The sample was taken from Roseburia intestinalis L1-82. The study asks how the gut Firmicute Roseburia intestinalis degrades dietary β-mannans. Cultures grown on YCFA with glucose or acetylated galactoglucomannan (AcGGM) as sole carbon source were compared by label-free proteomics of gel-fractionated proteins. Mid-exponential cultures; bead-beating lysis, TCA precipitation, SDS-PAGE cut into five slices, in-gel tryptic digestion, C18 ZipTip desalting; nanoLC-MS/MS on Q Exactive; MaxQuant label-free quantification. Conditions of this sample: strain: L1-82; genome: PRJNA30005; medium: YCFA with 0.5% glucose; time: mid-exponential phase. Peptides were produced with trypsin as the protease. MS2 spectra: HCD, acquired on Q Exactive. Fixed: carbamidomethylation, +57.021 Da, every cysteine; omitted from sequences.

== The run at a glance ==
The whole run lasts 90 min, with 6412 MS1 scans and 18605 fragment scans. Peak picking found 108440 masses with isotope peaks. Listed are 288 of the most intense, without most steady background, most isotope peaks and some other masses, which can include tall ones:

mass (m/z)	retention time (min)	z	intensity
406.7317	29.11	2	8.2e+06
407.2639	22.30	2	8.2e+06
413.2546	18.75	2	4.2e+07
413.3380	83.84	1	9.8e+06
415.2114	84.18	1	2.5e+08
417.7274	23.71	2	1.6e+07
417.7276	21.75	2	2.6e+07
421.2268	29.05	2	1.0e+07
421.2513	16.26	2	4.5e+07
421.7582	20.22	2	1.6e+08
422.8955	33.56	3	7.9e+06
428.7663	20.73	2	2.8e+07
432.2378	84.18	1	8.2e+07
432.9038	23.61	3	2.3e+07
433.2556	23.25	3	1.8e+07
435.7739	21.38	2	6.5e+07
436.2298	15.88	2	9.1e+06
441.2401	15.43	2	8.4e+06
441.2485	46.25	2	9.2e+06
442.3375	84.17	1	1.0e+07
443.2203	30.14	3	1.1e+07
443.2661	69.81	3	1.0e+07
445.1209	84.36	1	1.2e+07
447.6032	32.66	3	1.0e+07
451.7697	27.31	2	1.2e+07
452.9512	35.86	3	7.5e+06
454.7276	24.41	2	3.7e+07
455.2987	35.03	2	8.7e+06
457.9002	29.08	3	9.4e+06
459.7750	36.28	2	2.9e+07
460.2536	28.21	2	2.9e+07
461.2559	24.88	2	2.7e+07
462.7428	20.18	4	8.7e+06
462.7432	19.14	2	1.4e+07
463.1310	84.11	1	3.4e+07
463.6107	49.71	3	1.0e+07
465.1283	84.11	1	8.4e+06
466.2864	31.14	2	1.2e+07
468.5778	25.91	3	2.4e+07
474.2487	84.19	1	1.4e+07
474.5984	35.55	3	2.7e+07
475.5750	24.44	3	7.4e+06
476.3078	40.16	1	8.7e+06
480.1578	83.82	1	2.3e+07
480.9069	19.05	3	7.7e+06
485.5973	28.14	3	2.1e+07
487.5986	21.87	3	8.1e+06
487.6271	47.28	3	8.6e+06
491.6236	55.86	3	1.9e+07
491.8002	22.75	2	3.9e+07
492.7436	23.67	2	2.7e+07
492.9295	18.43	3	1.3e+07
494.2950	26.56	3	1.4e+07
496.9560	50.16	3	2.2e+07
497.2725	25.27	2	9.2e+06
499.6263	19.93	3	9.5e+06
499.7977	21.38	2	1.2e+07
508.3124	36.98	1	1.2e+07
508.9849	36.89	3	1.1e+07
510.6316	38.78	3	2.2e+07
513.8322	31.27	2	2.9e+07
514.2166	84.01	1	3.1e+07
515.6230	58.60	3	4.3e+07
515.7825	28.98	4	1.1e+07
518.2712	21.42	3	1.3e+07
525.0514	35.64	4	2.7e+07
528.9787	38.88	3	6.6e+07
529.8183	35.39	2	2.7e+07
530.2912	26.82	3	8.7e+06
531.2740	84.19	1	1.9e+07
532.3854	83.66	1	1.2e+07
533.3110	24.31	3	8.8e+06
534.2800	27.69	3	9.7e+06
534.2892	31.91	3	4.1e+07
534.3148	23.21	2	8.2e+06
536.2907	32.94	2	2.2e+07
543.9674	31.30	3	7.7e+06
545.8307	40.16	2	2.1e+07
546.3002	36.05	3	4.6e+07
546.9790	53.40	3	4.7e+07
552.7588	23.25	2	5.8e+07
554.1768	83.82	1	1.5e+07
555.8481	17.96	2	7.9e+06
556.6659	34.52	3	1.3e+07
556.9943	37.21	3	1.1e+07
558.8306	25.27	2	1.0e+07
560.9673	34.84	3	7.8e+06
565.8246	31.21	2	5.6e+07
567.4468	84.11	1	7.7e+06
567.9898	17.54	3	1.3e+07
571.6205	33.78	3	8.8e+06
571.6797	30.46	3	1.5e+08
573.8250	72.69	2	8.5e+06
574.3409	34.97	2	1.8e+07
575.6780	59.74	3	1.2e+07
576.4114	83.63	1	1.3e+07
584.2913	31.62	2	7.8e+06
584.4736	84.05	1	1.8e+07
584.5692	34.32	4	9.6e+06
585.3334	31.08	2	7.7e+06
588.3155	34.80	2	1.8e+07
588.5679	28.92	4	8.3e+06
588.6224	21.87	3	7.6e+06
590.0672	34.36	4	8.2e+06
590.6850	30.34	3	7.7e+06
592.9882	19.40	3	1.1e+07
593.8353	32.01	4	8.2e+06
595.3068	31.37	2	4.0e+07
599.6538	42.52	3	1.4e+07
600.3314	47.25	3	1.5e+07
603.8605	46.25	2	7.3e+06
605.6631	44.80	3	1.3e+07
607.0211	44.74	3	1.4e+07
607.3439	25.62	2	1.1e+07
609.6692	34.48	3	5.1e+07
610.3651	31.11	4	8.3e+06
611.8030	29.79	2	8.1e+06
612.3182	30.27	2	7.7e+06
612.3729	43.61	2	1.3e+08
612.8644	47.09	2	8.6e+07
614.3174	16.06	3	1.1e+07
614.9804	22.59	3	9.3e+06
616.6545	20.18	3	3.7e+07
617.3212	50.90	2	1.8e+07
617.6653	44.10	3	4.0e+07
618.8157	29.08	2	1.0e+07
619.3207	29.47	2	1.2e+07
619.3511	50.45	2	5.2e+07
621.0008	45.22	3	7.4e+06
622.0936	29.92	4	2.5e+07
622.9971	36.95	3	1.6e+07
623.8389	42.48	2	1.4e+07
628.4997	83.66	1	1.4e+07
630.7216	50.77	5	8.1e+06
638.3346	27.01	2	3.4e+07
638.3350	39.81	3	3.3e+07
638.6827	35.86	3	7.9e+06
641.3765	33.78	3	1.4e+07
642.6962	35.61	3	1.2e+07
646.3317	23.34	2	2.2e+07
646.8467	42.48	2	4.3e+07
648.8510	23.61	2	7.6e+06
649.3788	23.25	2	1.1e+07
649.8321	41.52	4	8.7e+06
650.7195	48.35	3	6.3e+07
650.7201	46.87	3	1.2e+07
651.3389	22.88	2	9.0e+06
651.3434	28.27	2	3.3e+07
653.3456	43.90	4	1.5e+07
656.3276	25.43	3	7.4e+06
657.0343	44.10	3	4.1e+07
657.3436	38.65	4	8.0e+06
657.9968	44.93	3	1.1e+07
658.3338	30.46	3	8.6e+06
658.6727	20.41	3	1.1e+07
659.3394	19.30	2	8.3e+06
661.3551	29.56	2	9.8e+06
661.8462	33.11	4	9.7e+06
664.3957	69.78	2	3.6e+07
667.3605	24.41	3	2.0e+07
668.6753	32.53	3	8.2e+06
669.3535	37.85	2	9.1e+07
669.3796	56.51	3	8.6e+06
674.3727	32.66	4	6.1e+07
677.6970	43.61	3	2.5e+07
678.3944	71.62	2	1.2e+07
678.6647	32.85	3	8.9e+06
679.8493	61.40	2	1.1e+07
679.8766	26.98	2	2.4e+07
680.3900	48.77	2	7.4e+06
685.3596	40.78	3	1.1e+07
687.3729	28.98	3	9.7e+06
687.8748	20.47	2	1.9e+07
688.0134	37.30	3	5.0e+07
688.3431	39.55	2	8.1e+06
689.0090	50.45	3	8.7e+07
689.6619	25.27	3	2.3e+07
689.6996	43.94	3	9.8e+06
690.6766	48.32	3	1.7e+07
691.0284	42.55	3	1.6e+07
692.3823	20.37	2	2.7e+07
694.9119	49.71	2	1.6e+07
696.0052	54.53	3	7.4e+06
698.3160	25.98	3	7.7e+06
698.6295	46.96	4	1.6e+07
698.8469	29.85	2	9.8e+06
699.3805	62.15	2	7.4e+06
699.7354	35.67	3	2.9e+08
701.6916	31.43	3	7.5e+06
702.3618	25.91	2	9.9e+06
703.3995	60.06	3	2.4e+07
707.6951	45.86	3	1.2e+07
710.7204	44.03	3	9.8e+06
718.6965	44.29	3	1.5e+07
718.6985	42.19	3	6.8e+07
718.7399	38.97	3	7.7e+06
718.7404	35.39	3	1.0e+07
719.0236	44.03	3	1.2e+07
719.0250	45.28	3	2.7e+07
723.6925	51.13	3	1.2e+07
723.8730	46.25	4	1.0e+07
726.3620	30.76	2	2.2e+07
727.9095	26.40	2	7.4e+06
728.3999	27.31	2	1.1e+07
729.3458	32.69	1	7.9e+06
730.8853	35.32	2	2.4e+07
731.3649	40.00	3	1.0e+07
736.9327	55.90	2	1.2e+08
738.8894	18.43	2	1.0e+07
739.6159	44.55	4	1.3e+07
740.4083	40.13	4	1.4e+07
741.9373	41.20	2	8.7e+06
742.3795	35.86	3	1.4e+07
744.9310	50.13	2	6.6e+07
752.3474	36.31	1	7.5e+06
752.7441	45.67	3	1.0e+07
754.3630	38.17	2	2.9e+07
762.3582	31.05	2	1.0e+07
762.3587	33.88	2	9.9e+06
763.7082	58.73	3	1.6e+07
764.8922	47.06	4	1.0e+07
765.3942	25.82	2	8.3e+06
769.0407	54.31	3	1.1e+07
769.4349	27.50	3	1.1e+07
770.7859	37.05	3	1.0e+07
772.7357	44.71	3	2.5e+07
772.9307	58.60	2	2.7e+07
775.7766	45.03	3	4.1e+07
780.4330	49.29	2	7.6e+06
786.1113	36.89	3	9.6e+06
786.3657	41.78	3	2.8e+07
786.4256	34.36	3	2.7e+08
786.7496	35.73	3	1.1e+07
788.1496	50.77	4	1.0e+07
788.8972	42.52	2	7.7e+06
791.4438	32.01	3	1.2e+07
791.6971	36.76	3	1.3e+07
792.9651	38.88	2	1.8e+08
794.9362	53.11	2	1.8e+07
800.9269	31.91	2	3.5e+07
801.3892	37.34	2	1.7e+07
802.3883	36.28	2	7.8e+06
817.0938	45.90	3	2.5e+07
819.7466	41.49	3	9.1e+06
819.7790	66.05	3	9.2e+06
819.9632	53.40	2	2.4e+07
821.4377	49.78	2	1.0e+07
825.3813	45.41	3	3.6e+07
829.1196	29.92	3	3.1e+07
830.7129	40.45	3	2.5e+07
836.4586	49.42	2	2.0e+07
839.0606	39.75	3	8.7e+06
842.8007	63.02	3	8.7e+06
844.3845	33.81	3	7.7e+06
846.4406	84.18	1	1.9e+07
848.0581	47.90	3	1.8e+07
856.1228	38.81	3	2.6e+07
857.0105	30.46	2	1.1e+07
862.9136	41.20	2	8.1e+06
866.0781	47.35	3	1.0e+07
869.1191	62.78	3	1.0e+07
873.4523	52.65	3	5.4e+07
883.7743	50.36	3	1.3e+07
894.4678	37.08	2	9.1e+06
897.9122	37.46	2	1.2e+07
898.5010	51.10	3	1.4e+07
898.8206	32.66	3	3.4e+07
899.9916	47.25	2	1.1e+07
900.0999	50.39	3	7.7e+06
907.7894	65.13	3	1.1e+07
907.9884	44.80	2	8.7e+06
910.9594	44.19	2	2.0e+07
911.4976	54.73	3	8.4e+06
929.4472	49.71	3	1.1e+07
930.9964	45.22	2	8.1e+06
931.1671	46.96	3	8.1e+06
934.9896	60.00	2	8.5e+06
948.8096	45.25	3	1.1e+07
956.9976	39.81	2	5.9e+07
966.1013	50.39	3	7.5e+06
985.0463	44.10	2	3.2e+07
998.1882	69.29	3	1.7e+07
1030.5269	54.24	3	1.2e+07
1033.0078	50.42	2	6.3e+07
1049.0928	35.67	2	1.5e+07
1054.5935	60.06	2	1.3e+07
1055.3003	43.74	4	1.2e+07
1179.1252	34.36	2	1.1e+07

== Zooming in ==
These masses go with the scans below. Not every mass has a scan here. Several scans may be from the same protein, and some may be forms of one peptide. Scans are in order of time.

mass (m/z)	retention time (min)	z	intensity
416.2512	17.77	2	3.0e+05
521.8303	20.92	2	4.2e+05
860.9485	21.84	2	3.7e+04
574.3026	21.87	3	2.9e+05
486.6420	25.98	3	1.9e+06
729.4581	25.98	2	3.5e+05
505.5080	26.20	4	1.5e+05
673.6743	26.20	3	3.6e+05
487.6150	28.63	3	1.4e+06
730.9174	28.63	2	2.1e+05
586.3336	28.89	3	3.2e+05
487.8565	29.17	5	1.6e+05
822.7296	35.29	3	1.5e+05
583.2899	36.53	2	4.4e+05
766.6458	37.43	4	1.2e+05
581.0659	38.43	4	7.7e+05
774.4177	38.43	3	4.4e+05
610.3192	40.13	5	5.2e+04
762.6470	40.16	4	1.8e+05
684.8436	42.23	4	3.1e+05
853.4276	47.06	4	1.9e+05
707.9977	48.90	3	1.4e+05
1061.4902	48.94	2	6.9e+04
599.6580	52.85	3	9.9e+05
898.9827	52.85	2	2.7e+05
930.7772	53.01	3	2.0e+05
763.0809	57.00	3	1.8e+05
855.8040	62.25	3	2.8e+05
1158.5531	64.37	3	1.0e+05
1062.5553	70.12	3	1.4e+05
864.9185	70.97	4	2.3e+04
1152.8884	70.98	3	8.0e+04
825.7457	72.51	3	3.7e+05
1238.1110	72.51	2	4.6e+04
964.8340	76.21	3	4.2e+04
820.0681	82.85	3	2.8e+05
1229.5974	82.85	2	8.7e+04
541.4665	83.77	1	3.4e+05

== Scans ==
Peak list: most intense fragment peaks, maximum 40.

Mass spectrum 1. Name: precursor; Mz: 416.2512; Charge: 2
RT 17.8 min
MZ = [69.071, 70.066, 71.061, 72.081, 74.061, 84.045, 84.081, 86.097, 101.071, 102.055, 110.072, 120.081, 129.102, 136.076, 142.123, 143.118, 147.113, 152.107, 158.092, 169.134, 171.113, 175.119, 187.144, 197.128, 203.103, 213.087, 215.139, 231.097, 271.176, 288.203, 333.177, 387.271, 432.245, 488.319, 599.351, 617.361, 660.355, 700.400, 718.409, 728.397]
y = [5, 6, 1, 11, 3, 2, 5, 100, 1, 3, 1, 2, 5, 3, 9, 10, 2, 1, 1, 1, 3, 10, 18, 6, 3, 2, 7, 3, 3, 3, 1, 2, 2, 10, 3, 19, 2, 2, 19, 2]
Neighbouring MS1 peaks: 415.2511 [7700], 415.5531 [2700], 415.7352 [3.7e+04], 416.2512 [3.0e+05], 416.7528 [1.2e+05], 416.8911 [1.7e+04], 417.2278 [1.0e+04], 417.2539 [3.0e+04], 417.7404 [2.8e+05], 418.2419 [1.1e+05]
Sequences that fit:
1) ITETVLR - 0.99
From: Conserved carboxylase domain protein (RIL182_02104, C7GDI5)
Peak annotations:
ion	m/z
y1	175.119
y2	288.203
y3	387.271
y4	488.319
y5	617.361
y6	718.409
b2	215.139
y1-NH3	158.092
y2-NH3	271.176
y5-H2O	599.351
y6-H2O	700.400
b2-H2O	197.128
a2	187.144
internal-TE-CO	203.103
internal-TE-H2O	213.087
internal-TE	231.097
V immonium	72.081
T immonium	74.061
E-H2O immonium	84.045
L/I immonium	86.097
E immonium	102.055

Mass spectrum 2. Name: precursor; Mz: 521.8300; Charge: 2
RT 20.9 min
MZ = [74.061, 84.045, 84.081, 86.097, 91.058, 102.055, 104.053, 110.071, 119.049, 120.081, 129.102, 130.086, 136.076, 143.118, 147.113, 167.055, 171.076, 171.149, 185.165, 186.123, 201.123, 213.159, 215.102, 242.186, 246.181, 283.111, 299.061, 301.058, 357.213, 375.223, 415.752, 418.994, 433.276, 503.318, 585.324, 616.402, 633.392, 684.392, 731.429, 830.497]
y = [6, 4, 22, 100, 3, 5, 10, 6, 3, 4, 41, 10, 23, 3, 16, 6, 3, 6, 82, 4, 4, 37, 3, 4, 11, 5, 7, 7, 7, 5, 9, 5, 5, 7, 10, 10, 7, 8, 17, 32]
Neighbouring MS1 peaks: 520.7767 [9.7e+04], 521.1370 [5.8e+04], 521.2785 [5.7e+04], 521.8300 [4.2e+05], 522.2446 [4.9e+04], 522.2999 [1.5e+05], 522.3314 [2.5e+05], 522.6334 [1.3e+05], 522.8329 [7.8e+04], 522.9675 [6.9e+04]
Sequences that fit:
1) LVVDIKEVK - 0.99
From: Small ribosomal subunit protein uS3 (rpsC, C7GCZ9)
Peak annotations:
ion	m/z
y1	147.113
y2	246.181
y3	375.223
y4	503.318
y5	616.402
y6	731.429
y7	830.497
y7²⁺	415.752
b2	213.159
y1-H2O	129.102
y1-NH3	130.086
y3-H2O	357.213
a2	185.165
internal-VD	215.102
internal-IK	242.186
E-H2O immonium	84.045
K-NH3 immonium	84.081
L/I immonium	86.097
E immonium	102.055

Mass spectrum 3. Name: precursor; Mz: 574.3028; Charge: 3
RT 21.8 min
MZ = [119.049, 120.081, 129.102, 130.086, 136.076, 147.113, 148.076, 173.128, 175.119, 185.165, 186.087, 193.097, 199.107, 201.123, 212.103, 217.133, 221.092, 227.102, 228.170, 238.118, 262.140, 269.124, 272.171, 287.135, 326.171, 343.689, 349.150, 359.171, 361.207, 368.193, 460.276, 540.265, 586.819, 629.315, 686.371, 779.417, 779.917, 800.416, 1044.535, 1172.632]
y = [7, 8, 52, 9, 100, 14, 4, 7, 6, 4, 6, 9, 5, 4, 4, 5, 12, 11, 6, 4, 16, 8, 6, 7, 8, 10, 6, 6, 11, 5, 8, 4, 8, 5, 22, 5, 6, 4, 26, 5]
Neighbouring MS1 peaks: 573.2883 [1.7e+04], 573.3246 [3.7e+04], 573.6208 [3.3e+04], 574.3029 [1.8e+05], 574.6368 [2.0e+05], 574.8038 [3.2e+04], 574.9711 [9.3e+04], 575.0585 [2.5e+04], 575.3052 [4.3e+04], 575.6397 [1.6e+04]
Sequences that fit:
1) YGQTVKPFNPEVVDK - 0.99
From: Conserved carboxylase domain protein (RIL182_02104, C7GDI5)
Peak annotations:
ion	m/z
y1	147.113
y2	262.140
y3	361.207
y4	460.276
y6	686.371
y6²⁺	343.689
y7	800.416
y9	1044.535
y10	1172.632
y10²⁺	586.819
y14²⁺	779.417
b2	221.092
b3	349.150
y1-H2O	129.102
y1-NH3	130.086
a2	193.097
internal-TV-CO	173.128
internal-GQ	186.087
internal-PE-CO	199.107
internal-TV	201.123
internal-NP	212.103
internal-PE	227.102
internal-VK	228.170
internal-GQT-H2O	269.124
internal-GQT	287.135
internal-PEV	326.171
internal-PFN	359.171
internal-PEVVD	540.265
F immonium	120.081
Y immonium	136.076
y14²⁺ M+1	779.917

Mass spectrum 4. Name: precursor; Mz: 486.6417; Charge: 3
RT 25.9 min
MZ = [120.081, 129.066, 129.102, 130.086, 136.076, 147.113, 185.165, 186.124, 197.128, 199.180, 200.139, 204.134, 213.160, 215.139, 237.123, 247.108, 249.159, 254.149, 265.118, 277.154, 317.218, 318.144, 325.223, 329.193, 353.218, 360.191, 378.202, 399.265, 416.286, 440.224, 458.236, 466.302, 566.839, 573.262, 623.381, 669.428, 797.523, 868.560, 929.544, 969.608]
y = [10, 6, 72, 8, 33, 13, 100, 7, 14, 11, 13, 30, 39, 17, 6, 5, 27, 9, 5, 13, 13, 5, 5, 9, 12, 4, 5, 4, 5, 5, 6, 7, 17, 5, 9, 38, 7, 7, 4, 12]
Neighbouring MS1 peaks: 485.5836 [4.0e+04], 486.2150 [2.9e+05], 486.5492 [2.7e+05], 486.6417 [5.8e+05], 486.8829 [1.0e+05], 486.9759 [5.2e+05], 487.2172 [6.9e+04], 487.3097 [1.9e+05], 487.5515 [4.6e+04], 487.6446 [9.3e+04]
Sequences that fit:
1) VIIYTAKPGVVIGK - 0.99
From: Small ribosomal subunit protein uS3 (rpsC, C7GCZ9)
Peak annotations:
ion	m/z
y1	147.113
y2	204.134
y3	317.218
y4	416.286
y7	669.428
y8	797.523
y8²⁺	399.265
y9	868.560
y10	969.608
y11²⁺	566.839
y12²⁺	623.381
b2	213.160
y1-H2O	129.102
y1-NH3	130.086
y2-H2O	186.124
a2	185.165
internal-AK	200.139
internal-YT-CO	237.123
internal-YT-H2O	247.108
internal-IY-CO	249.159
internal-PGV	254.149
internal-YT	265.118
internal-IY	277.154
internal-PGVV	353.218
internal-IYT-H2O	360.191
internal-IYT	378.202
internal-PGVVI	466.302
Y immonium	136.076

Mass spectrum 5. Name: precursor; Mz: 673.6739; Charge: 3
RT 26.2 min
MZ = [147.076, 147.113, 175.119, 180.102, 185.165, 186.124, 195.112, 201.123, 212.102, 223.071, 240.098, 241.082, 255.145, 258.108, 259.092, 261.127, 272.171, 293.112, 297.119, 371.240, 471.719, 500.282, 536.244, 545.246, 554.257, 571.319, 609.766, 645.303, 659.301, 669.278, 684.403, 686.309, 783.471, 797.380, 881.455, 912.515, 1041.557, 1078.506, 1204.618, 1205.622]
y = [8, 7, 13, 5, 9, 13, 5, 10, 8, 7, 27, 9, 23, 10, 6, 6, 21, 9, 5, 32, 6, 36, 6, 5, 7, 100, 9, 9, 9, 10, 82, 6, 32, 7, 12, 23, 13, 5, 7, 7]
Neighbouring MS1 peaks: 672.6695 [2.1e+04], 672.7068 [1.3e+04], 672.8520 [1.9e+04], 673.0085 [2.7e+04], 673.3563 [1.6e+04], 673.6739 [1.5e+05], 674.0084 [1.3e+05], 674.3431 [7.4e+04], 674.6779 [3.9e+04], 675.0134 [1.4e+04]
Sequences that fit:
1) EQGKEDKYEEVLAEVPR - 0.99
From: Conserved carboxylase domain protein (RIL182_02104, C7GDI5)
Peak annotations:
ion	m/z
y1	175.119
y2	272.171
y3	371.240
y3²⁺	186.124
y4	500.282
y5	571.319
y6	684.403
y7	783.471
y8	912.515
y9	1041.557
y10	1204.618
y15²⁺	881.455
b2	258.108
y2-NH3	255.145
b2-H2O	240.098
b2-NH3	241.082
b3-H2O	297.119
b6-H2O	669.278
b7-H2O	797.380
b9-H2O²⁺	545.246
b10-H2O²⁺	609.766
b11-H2O²⁺	659.301
internal-EE	259.092
internal-YE	293.112
y10 M+1	1205.622

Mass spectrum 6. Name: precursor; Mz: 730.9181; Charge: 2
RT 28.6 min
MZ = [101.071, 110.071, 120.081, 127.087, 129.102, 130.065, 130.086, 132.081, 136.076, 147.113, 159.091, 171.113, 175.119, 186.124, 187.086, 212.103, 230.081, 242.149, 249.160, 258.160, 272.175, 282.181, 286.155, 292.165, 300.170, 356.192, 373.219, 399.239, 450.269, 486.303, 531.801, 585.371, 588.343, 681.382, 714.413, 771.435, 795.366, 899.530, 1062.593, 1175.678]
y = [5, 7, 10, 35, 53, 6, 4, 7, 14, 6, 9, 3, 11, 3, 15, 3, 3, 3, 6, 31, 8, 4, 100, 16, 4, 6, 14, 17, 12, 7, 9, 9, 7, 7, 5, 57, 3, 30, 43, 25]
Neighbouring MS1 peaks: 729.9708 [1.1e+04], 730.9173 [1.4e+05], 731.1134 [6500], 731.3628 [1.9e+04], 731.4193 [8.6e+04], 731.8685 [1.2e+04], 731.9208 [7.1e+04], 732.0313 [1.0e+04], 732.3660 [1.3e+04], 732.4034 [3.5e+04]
Sequences that fit:
1) VWIYKGEVLPTR - 0.99
From: Small ribosomal subunit protein uS3 (rpsC, C7GCZ9)
Peak annotations:
ion	m/z
y1	175.119
y3	373.219
y4	486.303
y5	585.371
y6	714.413
y7	771.435
y8	899.530
y8²⁺	450.269
y9	1062.593
y9²⁺	531.801
y10	1175.678
y10²⁺	588.343
y11²⁺	681.382
b2	286.155
b3	399.239
y3-NH3	356.192
a2	258.160
internal-KG	186.124
internal-WI-CO	272.175
internal-YK	292.165
internal-WI	300.170
Y immonium	136.076
W immonium	159.091

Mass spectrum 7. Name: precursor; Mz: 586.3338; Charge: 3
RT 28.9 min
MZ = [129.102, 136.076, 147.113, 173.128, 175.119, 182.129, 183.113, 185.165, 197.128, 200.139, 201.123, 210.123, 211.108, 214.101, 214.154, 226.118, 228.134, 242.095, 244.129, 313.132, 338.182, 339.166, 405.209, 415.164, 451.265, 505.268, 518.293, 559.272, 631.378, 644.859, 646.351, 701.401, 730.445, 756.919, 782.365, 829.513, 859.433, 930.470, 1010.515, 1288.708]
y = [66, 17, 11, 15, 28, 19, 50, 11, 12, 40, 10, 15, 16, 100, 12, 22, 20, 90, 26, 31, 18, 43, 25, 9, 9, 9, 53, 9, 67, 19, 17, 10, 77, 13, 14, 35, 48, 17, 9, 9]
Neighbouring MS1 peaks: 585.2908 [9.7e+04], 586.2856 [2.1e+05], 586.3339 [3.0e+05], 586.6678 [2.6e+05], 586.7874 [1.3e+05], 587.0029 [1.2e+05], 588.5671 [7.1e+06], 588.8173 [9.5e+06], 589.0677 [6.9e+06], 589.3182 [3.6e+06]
Sequences that fit:
1) QVQISEDKVVILTER - 0.99
From: DUF1349 domain-containing protein (RIL182_00270, C7G9W8)
Peak annotations:
ion	m/z
y1	175.119
y3	405.209
y4	518.293
y5	631.378
y6	730.445
y7	829.513
y11	1288.708
y11²⁺	644.859
y12²⁺	701.401
b2	228.134
y13-NH3²⁺	756.919
b2-H2O	210.123
b2-NH3	211.108
b3-H2O	338.182
b3-NH3	339.166
b4-H2O	451.265
b7-H2O	782.365
b9-NH3	1010.515
b9-H2O²⁺	505.268
a2	200.139
internal-IS-CO	173.128
internal-IS-H2O	183.113
internal-IS	201.123
internal-DK	244.129

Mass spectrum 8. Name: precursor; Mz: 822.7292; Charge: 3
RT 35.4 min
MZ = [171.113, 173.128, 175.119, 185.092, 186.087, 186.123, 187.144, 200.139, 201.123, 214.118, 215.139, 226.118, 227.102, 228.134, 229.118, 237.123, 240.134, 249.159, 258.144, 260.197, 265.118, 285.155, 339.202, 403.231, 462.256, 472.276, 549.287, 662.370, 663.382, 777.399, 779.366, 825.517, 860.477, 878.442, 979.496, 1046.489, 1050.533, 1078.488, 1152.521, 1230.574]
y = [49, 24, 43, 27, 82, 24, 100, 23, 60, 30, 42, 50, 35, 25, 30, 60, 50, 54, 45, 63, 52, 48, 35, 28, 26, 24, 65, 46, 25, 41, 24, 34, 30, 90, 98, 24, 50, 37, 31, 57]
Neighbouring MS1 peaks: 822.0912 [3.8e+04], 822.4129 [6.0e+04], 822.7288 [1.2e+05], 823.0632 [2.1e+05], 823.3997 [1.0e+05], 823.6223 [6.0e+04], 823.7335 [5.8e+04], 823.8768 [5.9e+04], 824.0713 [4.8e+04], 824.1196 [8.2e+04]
Sequences that fit:
1) LGSVVTNHGYSDWATTDISSDIK - 0.99
From: DUF1349 domain-containing protein (RIL182_00270, C7G9W8)
Peak annotations:
ion	m/z
y2	260.197
y4	462.256
y5	549.287
y6	662.370
y7	777.399
y8	878.442
y9	979.496
y10	1050.533
b2	171.113
b3	258.144
b12	1230.574
b20²⁺	1046.489
b3-H2O	240.134
b4-H2O	339.202
internal-VT-CO	173.128
internal-VT	201.123
internal-DI	229.118

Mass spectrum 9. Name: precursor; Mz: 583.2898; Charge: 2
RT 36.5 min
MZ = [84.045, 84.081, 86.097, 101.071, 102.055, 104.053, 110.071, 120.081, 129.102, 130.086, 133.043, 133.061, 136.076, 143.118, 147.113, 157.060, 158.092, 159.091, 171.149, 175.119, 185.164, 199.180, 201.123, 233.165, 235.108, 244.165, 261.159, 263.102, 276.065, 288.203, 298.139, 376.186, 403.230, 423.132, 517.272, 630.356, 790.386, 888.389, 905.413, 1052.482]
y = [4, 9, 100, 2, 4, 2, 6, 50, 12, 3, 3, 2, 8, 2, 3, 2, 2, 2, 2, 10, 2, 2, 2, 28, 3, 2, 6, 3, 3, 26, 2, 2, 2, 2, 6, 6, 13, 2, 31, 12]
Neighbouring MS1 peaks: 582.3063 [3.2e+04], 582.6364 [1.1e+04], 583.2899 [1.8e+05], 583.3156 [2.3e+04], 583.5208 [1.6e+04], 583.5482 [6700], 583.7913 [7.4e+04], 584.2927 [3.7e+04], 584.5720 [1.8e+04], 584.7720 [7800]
Sequences that fit:
1) IFDCLNDLR - 0.99
From: Conserved carboxylase domain protein (RIL182_02104, C7GDI5)
Peak annotations:
ion	m/z
y1	175.119
y2	288.203
y3	403.230
y4	517.272
y5	630.356
y6	790.386
y7	905.413
y8	1052.482
b2	261.159
b3	376.186
y1-NH3	158.092
y7-NH3	888.389
a2	233.165
internal-FD-CO	235.108
internal-FD	263.102
internal-DC	276.065
internal-FDC	423.132
L/I immonium	86.097
F immonium	120.081
C(cam) immonium	133.043

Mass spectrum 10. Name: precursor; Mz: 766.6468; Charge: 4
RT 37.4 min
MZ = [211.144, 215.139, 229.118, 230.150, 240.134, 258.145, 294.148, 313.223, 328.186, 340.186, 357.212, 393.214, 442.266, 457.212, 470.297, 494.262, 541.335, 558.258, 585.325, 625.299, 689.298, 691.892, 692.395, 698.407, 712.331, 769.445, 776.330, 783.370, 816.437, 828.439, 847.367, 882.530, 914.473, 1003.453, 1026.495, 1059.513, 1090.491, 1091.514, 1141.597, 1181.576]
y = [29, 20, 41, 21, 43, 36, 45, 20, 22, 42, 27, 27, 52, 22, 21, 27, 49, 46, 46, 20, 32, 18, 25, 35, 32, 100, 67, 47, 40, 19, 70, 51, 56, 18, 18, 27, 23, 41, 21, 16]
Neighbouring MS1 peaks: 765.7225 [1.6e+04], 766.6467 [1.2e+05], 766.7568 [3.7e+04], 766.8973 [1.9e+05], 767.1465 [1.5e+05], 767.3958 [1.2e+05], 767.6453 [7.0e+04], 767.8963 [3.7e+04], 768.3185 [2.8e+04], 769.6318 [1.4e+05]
Sequences that fit:
1) AIKEVIDIPLELHTHYTSGVASMTYM[Oxidation]K - 0.99
From: Conserved carboxylase domain protein (RIL182_02104, C7GDI5)
Peak annotations:
ion	m/z
y2	294.148
y3	457.212
y4	558.258
y5	689.298
y6	776.330
y7	847.367
y9	1003.453
y10	1090.491
y19²⁺	1091.514
b3	313.223
b4	442.266
b5	541.335
b7	769.445
b8	882.530
y2-CH4SO	230.150
y3-CH4SO	393.214
y4-CH4SO	494.262
y5-CH4SO	625.299
y6-CH4SO	712.331
y7-CH4SO	783.370
y10-CH4SO	1026.495
y19-CH4SO²⁺	1059.513
internal-IP	211.144
internal-EV	229.118
internal-KE-H2O	240.134
internal-KE	258.145
internal-VID	328.186
internal-PLE	340.186
internal-KEV	357.212
internal-IKEV	470.297

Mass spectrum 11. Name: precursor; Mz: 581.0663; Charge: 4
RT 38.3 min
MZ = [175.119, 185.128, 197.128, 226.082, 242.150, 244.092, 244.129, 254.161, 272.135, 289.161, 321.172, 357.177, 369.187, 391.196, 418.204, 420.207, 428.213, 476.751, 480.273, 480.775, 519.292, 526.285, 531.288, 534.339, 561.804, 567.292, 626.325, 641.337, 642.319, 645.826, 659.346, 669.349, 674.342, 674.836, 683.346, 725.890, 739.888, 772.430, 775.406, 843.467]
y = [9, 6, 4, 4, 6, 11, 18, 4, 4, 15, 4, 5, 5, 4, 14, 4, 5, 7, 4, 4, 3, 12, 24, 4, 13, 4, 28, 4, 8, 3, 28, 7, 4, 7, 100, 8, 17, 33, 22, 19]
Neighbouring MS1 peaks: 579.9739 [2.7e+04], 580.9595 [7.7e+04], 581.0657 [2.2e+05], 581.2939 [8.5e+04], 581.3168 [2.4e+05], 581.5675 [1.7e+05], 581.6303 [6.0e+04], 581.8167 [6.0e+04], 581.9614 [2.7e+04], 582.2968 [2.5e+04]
Sequences that fit:
1) RPDRDAQLVAENIALQLENR - 0.99
From: Small ribosomal subunit protein uS3 (rpsC, C7GCZ9)
Peak annotations:
ion	m/z
y1	175.119
y2	289.161
y3	418.204
y4	531.288
y5	659.346
y6	772.430
y7	843.467
b2	254.161
b3	369.187
b7²⁺	420.207
b8²⁺	476.751
b9²⁺	526.285
b10²⁺	561.804
b11²⁺	626.325
b12²⁺	683.346
b13²⁺	739.888
b14²⁺	775.406
y2-NH3	272.135
y5-H2O	641.337
y5-NH3	642.319
y5-H2O²⁺	321.172
b12-H2O²⁺	674.342
b12-NH3²⁺	674.836
internal-IA	185.128
internal-EN-H2O	226.082
internal-QL	242.150
internal-EN	244.092
internal-ENI	357.177
internal-DAQL	428.213

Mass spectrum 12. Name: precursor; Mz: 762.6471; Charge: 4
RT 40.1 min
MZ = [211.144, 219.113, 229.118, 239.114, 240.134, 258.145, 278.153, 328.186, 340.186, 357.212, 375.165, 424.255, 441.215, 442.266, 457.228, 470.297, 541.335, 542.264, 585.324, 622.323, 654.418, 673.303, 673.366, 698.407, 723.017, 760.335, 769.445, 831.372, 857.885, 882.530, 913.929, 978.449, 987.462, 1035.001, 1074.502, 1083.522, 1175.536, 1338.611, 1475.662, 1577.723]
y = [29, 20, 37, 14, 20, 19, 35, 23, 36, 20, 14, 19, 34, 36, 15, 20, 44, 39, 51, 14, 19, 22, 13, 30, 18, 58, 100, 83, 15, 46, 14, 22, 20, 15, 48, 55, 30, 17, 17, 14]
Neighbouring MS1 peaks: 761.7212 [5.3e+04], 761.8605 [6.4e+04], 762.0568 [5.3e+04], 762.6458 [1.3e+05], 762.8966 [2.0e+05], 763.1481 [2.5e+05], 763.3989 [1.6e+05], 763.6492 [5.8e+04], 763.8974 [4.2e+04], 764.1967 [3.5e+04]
Compared with scan 10, this peptide measures about 16.00 Da lighter. Recurring here: that scan's b4, b5, b7 and b8. Moved by the same mass: scan 10's y2 to 278.153, y3 to 441.215, y4 to 542.264, y5 to 673.303, y6 to 760.335.
Sequences that fit:
1) AIKEVIDIPLELHTHYTSGVASMTYMK - 0.99
From: Conserved carboxylase domain protein (RIL182_02104, C7GDI5)
Peak annotations:
ion	m/z
y2	278.153
y3	441.215
y4	542.264
y5	673.303
y6	760.335
y7	831.372
y9	987.462
y10	1074.502
y11	1175.536
y12	1338.611
y13	1475.662
y16²⁺	913.929
y17²⁺	978.449
y18²⁺	1035.001
y19²⁺	1083.522
b4	442.266
b5	541.335
b6	654.418
b7	769.445
b8	882.530
b4-H2O	424.255
internal-IP	211.144
internal-EV	229.118
internal-HT	239.114
internal-KE-H2O	240.134
internal-KE	258.145
internal-VID	328.186
internal-PLE	340.186
internal-KEV	357.212
internal-EVID	457.228
internal-IKEV	470.297

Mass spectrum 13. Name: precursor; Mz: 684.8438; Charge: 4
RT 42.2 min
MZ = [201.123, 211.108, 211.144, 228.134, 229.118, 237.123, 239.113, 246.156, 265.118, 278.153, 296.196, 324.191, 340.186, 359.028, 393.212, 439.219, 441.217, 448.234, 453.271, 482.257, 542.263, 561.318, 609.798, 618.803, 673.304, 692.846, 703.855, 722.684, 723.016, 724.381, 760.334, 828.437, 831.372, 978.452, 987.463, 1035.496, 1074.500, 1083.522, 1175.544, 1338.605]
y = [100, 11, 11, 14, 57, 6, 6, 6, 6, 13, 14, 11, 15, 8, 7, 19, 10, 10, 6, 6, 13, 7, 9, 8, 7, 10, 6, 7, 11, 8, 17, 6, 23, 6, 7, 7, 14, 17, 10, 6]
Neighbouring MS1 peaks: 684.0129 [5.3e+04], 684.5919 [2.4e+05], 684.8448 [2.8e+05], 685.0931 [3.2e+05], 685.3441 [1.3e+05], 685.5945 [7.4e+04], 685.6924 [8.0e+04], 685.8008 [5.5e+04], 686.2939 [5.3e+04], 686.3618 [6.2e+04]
Sequences that fit:
1) EVIDIPLELHTHYTSGVASMTYMK picked at isotope +1 - 0.99
From: Conserved carboxylase domain protein (RIL182_02104, C7GDI5)
Peak annotations:
ion	m/z
y2	278.153
y3	441.217
y4	542.263
y5	673.304
y6	760.334
y7	831.372
y9	987.463
y10	1074.500
y11	1175.544
y12	1338.605
y17²⁺	978.452
y19²⁺	1083.522
y19³⁺	722.684
b2	229.118
b2-H2O	211.108
b3-H2O	324.191
b4-H2O	439.219
a2	201.123
internal-IP	211.144
internal-GVA	228.134
internal-YT-CO	237.123
internal-HT	239.113
internal-YT	265.118
internal-PLE	340.186
internal-IPLE	453.271
y19³⁺ M+1	723.016

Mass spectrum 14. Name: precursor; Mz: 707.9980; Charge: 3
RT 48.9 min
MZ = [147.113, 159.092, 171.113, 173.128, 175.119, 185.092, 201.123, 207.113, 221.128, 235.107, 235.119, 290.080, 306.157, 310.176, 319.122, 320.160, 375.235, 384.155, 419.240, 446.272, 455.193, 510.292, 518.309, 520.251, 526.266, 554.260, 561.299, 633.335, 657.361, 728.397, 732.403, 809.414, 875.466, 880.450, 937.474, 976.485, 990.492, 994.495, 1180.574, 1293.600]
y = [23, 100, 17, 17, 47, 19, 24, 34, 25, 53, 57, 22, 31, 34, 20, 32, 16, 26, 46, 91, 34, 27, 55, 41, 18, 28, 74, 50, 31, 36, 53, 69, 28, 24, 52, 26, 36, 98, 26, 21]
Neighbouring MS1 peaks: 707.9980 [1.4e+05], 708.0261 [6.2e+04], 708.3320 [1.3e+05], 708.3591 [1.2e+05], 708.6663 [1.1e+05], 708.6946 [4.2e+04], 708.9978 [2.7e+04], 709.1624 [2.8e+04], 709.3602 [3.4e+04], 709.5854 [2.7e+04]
Sequences that fit:
1) VGYYAVECWGGATFDASLR - 0.99
From: Conserved carboxylase domain protein (RIL182_02104, C7GDI5)
Peak annotations:
ion	m/z
y1	175.119
y3	375.235
y4	446.272
y5	561.299
y7	809.414
y8	880.450
y9	937.474
y10	994.495
y11	1180.574
b3	320.160
b5	554.260
y10-H2O	976.485
a5	526.266
internal-AV	171.113
internal-SL-CO	173.128
internal-SL	201.123
internal-YA-CO	207.113
internal-YA	235.107
internal-EC	290.080
internal-GYY	384.155
internal-GYYA	455.193
W immonium	159.092

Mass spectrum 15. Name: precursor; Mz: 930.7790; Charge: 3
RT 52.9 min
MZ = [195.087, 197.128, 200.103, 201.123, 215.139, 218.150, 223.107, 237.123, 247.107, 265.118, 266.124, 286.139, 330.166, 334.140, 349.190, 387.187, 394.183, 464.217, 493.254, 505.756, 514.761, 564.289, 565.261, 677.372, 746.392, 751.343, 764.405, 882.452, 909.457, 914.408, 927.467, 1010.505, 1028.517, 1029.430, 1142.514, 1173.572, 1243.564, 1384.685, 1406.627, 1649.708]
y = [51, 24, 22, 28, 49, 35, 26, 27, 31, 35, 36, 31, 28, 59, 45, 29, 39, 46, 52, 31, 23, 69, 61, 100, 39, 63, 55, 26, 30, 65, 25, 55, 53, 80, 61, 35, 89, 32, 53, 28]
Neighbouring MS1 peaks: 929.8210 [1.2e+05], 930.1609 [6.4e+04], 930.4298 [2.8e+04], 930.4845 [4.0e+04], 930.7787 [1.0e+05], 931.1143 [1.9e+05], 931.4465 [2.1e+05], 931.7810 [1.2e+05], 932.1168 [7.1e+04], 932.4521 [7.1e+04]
Sequences that fit:
1) GHAQVALSYTLGDAYTLDYWTDMAK - 0.99
From: Conserved carboxylase domain protein (RIL182_02104, C7GDI5)
Peak annotations:
ion	m/z
y2	218.150
y3	349.190
y4	464.217
y5	565.261
y6	751.343
y7	914.408
y8	1029.430
y9	1142.514
y10	1243.564
y11	1406.627
y14	1649.708
b2	195.087
b3	266.124
b4	394.183
b5	493.254
b6	564.289
b7	677.372
b8	764.405
b9	927.467
b10	1028.517
b10²⁺	514.761
b14	1384.685
y2-NH3	201.123
b8-H2O	746.392
b9-H2O	909.457
b10-H2O	1010.505
b10-H2O²⁺	505.756
internal-TL-H2O	197.128
internal-AQ	200.103
internal-TL	215.139
internal-YT-CO	237.123
internal-YT-H2O	247.107
internal-YT	265.118
internal-LGD	286.139
internal-TLD	330.166
internal-TLGD	387.187

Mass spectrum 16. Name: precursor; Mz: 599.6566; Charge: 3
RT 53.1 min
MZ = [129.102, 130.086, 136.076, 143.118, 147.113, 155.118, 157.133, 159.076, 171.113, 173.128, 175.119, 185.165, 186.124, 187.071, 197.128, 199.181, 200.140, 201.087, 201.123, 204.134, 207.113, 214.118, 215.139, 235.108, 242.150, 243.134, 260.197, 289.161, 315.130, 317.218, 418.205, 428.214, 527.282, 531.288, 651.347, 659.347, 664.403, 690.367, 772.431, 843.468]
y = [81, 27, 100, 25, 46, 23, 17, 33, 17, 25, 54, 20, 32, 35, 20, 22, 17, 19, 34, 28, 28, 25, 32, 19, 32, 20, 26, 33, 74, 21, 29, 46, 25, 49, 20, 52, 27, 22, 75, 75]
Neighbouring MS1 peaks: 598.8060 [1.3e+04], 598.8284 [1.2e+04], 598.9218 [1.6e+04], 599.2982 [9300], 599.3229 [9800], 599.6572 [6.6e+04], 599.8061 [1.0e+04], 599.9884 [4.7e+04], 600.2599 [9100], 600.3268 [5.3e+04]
Relative to scan 11, this peptide measures about 524.29 Da lighter. The peaks in common include that scan's y1, y2, y3, y4, y5, y6 and y7.
Sequences that fit:
1) DAQLVAENIALQLENR - 0.99
From: Small ribosomal subunit protein uS3 (rpsC, C7GCZ9)
Peak annotations:
ion	m/z
y1	175.119
y2	289.161
y3	418.205
y4	531.288
y5	659.347
y6	772.431
y7	843.468
b2	187.071
b3	315.130
b4	428.214
b5	527.282
a2	159.076
internal-VA-CO	143.118
internal-VA	171.113
internal-AE	201.087
internal-LE-CO	215.139
internal-QL	242.150
internal-LE	243.134

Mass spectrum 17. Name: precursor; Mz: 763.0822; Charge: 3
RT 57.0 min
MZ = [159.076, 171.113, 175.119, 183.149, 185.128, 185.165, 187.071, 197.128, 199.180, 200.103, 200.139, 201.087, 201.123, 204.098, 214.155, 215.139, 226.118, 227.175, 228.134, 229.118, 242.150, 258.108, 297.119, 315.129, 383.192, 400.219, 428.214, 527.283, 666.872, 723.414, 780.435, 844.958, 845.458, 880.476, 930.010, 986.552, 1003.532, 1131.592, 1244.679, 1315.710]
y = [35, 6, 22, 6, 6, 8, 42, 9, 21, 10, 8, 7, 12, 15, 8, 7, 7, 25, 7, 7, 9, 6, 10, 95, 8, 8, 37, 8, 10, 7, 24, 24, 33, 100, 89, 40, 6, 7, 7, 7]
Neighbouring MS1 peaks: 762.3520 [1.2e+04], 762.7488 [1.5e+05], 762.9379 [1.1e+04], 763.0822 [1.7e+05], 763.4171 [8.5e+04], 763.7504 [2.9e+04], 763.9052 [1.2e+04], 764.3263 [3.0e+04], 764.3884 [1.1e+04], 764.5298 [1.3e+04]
Sequences that fit:
1) DAQLVAENIALQLENRVSFR picked at isotope +1 - 0.90
From: Small ribosomal subunit protein uS3 (rpsC, C7GCZ9)
Peak annotations:
ion	m/z
y1	175.119
y11²⁺	666.872
y12²⁺	723.414
y13²⁺	780.435
y14²⁺	844.958
y15²⁺	880.476
y16²⁺	930.010
y17²⁺	986.552
b2	187.071
b3	315.129
b4	428.214
b5	527.283
y8-NH3	1003.532
y9-NH3	1131.592
y10-NH3	1244.679
y11-NH3	1315.710
b3-H2O	297.119
a2	159.076
a4	400.219
internal-VA	171.113
internal-IA	185.128
internal-AQ	200.103
internal-NI-CO	200.139
internal-AE	201.087
internal-QL-CO	214.155
internal-NI	228.134
internal-QL	242.150
y14²⁺ M+1	845.458

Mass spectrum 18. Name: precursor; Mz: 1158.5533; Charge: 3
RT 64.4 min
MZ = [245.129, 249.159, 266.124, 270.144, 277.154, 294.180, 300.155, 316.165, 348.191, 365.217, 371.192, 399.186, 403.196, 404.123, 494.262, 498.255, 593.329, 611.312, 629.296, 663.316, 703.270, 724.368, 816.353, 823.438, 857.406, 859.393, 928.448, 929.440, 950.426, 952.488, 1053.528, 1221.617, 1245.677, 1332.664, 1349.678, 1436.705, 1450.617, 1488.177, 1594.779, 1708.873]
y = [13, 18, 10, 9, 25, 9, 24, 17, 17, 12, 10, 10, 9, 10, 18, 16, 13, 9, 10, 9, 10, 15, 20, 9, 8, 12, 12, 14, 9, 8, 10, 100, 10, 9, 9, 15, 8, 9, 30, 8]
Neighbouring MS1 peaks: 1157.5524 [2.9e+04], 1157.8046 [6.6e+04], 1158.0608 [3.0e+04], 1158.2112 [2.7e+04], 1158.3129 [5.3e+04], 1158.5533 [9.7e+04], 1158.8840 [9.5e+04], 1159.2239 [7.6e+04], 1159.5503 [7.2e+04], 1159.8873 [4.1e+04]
Sequences that fit:
1) AVEAGCDIIDTAM[Oxidation]SPFALGTSQPATEVMVEAFK picked at isotope +1 - 0.99
From: Conserved carboxylase domain protein (RIL182_02104, C7GDI5)
Peak annotations:
ion	m/z
y2	294.180
y3	365.217
y4	494.262
y5	593.329
y6	724.368
y7	823.438
y8	952.488
y9	1053.528
y11	1221.617
y11²⁺	611.312
y12	1349.678
y13	1436.705
y15	1594.779
b3	300.155
b4	371.192
b7	703.270
b8	816.353
b9	929.440
b14	1450.617
y2-NH3	277.154
y3-NH3	348.191
internal-PF	245.129
internal-PAT	270.144
internal-PFA	316.165
internal-PATE	399.186
internal-SPFA	403.196
internal-AGCD	404.123
internal-PATEV	498.255
internal-PATEVM	629.296

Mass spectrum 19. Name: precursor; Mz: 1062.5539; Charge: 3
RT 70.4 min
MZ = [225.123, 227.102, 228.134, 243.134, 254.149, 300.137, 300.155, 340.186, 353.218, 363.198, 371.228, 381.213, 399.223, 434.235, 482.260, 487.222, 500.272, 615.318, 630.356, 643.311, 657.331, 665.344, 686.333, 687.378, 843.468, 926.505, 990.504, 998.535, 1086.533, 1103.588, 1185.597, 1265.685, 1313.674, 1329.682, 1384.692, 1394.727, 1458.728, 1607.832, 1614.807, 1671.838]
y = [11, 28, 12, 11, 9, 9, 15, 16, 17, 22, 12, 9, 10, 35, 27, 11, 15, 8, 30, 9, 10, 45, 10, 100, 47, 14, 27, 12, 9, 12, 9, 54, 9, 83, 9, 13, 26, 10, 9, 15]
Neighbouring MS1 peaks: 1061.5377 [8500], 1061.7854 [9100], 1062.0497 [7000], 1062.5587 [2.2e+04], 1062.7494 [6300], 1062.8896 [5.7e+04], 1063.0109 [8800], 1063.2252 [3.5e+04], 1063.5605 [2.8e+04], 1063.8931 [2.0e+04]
Sequences that fit: unidentified

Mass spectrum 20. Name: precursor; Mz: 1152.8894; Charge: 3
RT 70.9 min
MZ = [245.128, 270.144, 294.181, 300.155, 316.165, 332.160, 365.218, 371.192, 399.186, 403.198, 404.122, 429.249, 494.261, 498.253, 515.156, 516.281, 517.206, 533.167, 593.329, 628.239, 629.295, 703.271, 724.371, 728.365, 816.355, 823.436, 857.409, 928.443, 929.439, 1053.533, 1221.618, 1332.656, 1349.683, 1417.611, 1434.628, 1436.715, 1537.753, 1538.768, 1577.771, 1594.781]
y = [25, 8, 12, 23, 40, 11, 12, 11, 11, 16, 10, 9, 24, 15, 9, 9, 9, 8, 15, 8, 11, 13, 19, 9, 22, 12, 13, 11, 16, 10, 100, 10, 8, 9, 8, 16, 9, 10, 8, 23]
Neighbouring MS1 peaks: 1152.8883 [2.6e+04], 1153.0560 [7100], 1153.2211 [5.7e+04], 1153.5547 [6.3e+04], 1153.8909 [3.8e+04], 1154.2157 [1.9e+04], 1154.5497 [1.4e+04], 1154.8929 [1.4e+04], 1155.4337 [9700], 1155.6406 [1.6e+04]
Sequences that fit:
1) AVEAGCDIIDTAMSPFALGTSQPATEVMVEAFK - 0.99
From: Conserved carboxylase domain protein (RIL182_02104, C7GDI5)
Peak annotations:
ion	m/z
y2	294.181
y3	365.218
y4	494.261
y5	593.329
y6	724.371
y7	823.436
y9	1053.533
y11	1221.618
y12	1349.683
y13	1436.715
y14	1537.753
y15	1594.781
b3	300.155
b4	371.192
b7	703.271
b8	816.355
b9	929.439
b14	1434.628
y12-NH3	1332.656
internal-PF	245.128
internal-PAT	270.144
internal-PFA	316.165
internal-SPF	332.160
internal-PATE	399.186
internal-SPFA	403.198
internal-AGCD	404.122
internal-PFAL	429.249
internal-PATEV	498.253
internal-PATEVM	629.295
y14 M+1	1538.768

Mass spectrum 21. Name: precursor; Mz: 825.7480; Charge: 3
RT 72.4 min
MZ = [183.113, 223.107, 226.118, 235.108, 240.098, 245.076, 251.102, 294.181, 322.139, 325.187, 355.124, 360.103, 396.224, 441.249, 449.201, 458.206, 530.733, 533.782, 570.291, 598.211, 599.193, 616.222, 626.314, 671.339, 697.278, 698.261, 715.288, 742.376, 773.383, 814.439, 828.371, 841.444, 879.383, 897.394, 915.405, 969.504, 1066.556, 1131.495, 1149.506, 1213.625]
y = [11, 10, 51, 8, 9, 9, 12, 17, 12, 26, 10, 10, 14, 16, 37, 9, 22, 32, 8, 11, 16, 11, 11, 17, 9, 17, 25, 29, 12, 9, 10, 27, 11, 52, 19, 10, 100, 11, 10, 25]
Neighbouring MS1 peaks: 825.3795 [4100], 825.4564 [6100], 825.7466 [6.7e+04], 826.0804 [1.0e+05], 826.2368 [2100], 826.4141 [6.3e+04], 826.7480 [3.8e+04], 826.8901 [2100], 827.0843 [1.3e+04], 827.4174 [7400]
Sequences that fit:
1) QQDEDVLSYALFPQVATEFFK - 0.99
From: Conserved carboxylase domain protein (RIL182_02104, C7GDI5)
Peak annotations:
ion	m/z
y2	294.181
y3	441.249
y4	570.291
y5	671.339
y6	742.376
y7	841.444
y8	969.504
y9	1066.556
y9²⁺	533.782
y10	1213.625
b5	616.222
b6	715.288
b7	828.371
b8	915.405
b10	1149.506
b2-NH3	240.098
b3-NH3	355.124
b5-H2O	598.211
b5-NH3	599.193
b6-H2O	697.278
b6-NH3	698.261
b8-H2O	897.394
b10-H2O	1131.495
internal-SY-CO	223.107
internal-PQ	226.118
internal-YA	235.108
internal-DE	245.076
internal-SY	251.102
internal-SYA	322.139
internal-PQV	325.187
internal-DED	360.103
internal-PQVA	396.224
internal-ATEF	449.201
internal-PQVATE	626.314

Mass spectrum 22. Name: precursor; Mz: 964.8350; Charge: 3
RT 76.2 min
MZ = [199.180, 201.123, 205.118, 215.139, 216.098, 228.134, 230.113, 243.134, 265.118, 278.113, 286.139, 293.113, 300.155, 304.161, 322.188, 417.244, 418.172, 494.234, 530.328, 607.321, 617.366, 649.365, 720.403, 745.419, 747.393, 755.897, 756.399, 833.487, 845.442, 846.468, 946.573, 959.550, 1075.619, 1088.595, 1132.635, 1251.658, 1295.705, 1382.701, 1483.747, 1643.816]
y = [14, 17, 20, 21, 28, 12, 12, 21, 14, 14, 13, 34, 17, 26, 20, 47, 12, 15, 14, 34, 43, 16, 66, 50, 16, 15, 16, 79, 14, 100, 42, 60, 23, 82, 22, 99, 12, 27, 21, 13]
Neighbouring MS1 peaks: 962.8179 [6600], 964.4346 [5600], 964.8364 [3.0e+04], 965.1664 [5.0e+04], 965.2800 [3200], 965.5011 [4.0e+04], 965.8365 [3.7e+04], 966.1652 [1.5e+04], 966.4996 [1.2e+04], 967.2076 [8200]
Sequences that fit:
1) ALHGDLLLIEGYNTMYEITQSILER - 0.99
From: Catabolite control protein A (ccpA_1, C7G9U4)
Peak annotations:
ion	m/z
y2	304.161
y3	417.244
y4	530.328
y5	617.366
y6	745.419
y7	846.468
y8	959.550
y9	1088.595
y10	1251.658
y11	1382.701
y12	1483.747
b3	322.188
b5	494.234
b6	607.321
b7	720.403
b8	833.487
b9	946.573
b10	1075.619
b11	1132.635
b12	1295.705
b14²⁺	755.897
b14-NH3²⁺	747.393
internal-SI	201.123
internal-IT	215.139
internal-NT	216.098
internal-TQ	230.113
internal-IE	243.134
internal-YE-CO	265.118
internal-YN	278.113
internal-GDL	286.139
internal-YE	293.113
internal-IEG	300.155
b14²⁺ M+1	756.399

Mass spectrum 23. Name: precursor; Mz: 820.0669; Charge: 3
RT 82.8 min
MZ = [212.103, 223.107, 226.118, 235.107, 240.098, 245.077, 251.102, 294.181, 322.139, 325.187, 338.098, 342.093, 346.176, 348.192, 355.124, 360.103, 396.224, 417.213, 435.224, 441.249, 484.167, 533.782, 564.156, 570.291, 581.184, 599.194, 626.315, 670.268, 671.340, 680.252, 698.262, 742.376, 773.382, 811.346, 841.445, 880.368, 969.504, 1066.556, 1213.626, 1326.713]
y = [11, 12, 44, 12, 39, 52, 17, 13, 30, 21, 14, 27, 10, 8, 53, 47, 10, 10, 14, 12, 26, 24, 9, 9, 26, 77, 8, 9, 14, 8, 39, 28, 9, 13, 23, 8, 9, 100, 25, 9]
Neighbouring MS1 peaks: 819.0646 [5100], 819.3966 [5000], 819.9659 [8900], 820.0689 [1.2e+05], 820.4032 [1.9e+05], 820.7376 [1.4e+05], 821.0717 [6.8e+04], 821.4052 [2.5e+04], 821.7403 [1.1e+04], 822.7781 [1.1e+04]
Against scan 21, the neutral mass is about 17.04 Da lighter. Recurring here: scan 21's y4, y5, y6, y7, y8, y9, y9²⁺ and y10. Moved by the same mass: that scan's b7 to 811.346.
Sequences that fit:
1) [Gln->pyro-Glu]-QQDEDVLSYALFPQVATEFFK - 0.99
From: Conserved carboxylase domain protein (RIL182_02104, C7GDI5)
Peak annotations:
ion	m/z
y2	294.181
y3	441.249
y4	570.291
y5	671.340
y6	742.376
y7	841.445
y8	969.504
y9	1066.556
y9²⁺	533.782
y10	1213.626
y11	1326.713
b2	240.098
b3	355.124
b4	484.167
b5	599.194
b6	698.262
b7	811.346
b3-NH3	338.098
b5-H2O	581.184
b6-H2O	680.252
b8-H2O	880.368
a2	212.103
a6	670.268
internal-SY-CO	223.107
internal-PQ	226.118
internal-YA	235.107
internal-DE	245.077
internal-SY	251.102
internal-SYA	322.139
internal-PQV	325.187
internal-DED-H2O	342.093
internal-YAL	348.192
internal-DED	360.103
internal-PQVA	396.224
internal-LSYA	435.224
internal-PQVATE	626.315

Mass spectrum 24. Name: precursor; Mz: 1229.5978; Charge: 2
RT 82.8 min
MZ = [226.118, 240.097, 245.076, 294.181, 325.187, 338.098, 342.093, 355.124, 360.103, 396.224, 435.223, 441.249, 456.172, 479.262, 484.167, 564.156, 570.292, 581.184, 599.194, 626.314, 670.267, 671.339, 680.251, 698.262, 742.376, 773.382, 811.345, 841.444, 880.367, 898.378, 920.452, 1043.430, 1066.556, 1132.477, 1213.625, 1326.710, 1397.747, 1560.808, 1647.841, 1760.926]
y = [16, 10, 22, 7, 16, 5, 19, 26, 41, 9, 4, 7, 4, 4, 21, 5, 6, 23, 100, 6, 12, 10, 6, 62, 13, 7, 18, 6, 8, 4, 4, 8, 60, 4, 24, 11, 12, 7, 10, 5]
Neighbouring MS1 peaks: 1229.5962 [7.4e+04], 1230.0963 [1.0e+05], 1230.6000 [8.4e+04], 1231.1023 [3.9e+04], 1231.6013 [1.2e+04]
The same neutral mass as scan 23, at another charge and at about the same time. Recurring here: scan 23's y3, y4, y5, y6, y7, y9, y10 and y11.
Sequences that fit:
1) [Gln->pyro-Glu]-QQDEDVLSYALFPQVATEFFK - 0.99
From: Conserved carboxylase domain protein (RIL182_02104, C7GDI5)
Peak annotations:
ion	m/z
y2	294.181
y3	441.249
y4	570.292
y5	671.339
y6	742.376
y7	841.444
y9	1066.556
y10	1213.625
y11	1326.710
y12	1397.747
y13	1560.808
y14	1647.841
y15	1760.926
b2	240.097
b3	355.124
b4	484.167
b5	599.194
b6	698.262
b7	811.345
b8	898.378
b10	1132.477
b3-NH3	338.098
b5-H2O	581.184
b6-H2O	680.251
b8-H2O	880.367
b9-H2O	1043.430
a4	456.172
a6	670.267
internal-PQ	226.118
internal-DE	245.076
internal-PQV	325.187
internal-DED-H2O	342.093
internal-DED	360.103
internal-PQVA	396.224
internal-LSYA	435.223
internal-PQVATE	626.314

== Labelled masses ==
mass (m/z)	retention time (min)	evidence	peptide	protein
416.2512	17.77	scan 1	ITETVLR	Conserved carboxylase domain protein (C7GDI5)
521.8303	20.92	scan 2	LVVDIKEVK	rpsC
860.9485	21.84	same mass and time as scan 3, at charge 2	YGQTVKPFNPEVVDK	Conserved carboxylase domain protein (C7GDI5)
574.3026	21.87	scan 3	YGQTVKPFNPEVVDK	Conserved carboxylase domain protein (C7GDI5)
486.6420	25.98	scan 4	VIIYTAKPGVVIGK	rpsC
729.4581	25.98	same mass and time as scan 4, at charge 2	VIIYTAKPGVVIGK	rpsC
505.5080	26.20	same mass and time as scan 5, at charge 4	EQGKEDKYEEVLAEVPR	Conserved carboxylase domain protein (C7GDI5)
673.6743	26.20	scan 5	EQGKEDKYEEVLAEVPR	Conserved carboxylase domain protein (C7GDI5)
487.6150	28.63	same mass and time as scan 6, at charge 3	VWIYKGEVLPTR	rpsC
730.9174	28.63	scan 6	VWIYKGEVLPTR	rpsC
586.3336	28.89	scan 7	QVQISEDKVVILTER	DUF1349 domain-containing protein (C7G9W8)
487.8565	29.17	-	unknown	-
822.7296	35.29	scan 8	LGSVVTNHGYSDWATTDISSDIK	DUF1349 domain-containing protein (C7G9W8)
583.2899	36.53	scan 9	IFDCLNDLR	Conserved carboxylase domain protein (C7GDI5)
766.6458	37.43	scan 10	AIKEVIDIPLELHTHYTSGVASMTYM[Oxidation]K	Conserved carboxylase domain protein (C7GDI5)
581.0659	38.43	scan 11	RPDRDAQLVAENIALQLENR	rpsC
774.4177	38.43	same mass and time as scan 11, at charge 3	RPDRDAQLVAENIALQLENR	rpsC
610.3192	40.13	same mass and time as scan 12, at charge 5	AIKEVIDIPLELHTHYTSGVASMTYMK	Conserved carboxylase domain protein (C7GDI5)
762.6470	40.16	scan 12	AIKEVIDIPLELHTHYTSGVASMTYMK	Conserved carboxylase domain protein (C7GDI5)
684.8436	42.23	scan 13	EVIDIPLELHTHYTSGVASMTYMK picked at isotope +1	Conserved carboxylase domain protein (C7GDI5)
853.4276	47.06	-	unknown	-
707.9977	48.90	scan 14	VGYYAVECWGGATFDASLR	Conserved carboxylase domain protein (C7GDI5)
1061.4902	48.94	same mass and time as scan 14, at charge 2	VGYYAVECWGGATFDASLR	Conserved carboxylase domain protein (C7GDI5)
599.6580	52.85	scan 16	DAQLVAENIALQLENR	rpsC
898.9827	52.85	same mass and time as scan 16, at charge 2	DAQLVAENIALQLENR	rpsC
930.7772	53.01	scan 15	GHAQVALSYTLGDAYTLDYWTDMAK	Conserved carboxylase domain protein (C7GDI5)
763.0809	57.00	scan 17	DAQLVAENIALQLENRVSFR picked at isotope +1	rpsC
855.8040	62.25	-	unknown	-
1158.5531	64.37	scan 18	AVEAGCDIIDTAM[Oxidation]SPFALGTSQPATEVMVEAFK picked at isotope +1	Conserved carboxylase domain protein (C7GDI5)
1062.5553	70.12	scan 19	unknown	-
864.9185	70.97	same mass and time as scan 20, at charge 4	AVEAGCDIIDTAMSPFALGTSQPATEVMVEAFK	Conserved carboxylase domain protein (C7GDI5)
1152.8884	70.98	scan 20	AVEAGCDIIDTAMSPFALGTSQPATEVMVEAFK	Conserved carboxylase domain protein (C7GDI5)
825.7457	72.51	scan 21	QQDEDVLSYALFPQVATEFFK	Conserved carboxylase domain protein (C7GDI5)
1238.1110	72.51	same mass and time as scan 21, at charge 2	QQDEDVLSYALFPQVATEFFK	Conserved carboxylase domain protein (C7GDI5)
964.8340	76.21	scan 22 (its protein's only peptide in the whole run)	ALHGDLLLIEGYNTMYEITQSILER	Catabolite control protein A (C7G9U4) (rests on one peptide)
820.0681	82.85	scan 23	[Gln->pyro-Glu]-QQDEDVLSYALFPQVATEFFK	Conserved carboxylase domain protein (C7GDI5)
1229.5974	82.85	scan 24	[Gln->pyro-Glu]-QQDEDVLSYALFPQVATEFFK	Conserved carboxylase domain protein (C7GDI5)
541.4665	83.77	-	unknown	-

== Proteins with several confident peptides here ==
- Scans 1, 3, 5, 9, 10, 12, 13, 14, 15, 18, 20, 21, 23 and 24: 10 peptides of Conserved carboxylase domain protein (RIL182_02104, C7GDI5). These scans cover residues 11-17, 43-61, 120-128, 142-166, 196-255, 318-334, 381-395 and 429-449 of its 472 residues.
- Scans 2, 4, 6, 11, 16 and 17: 6 peptides of Small ribosomal subunit protein uS3 (rpsC, C7GCZ9). These scans cover residues 65-78, 98-130 and 199-210 of its 218 residues.
- Scans 7 and 8: 2 peptides of DUF1349 domain-containing protein (RIL182_00270, C7G9W8). These scans cover residues 16-30 and 102-124 of its 199 residues.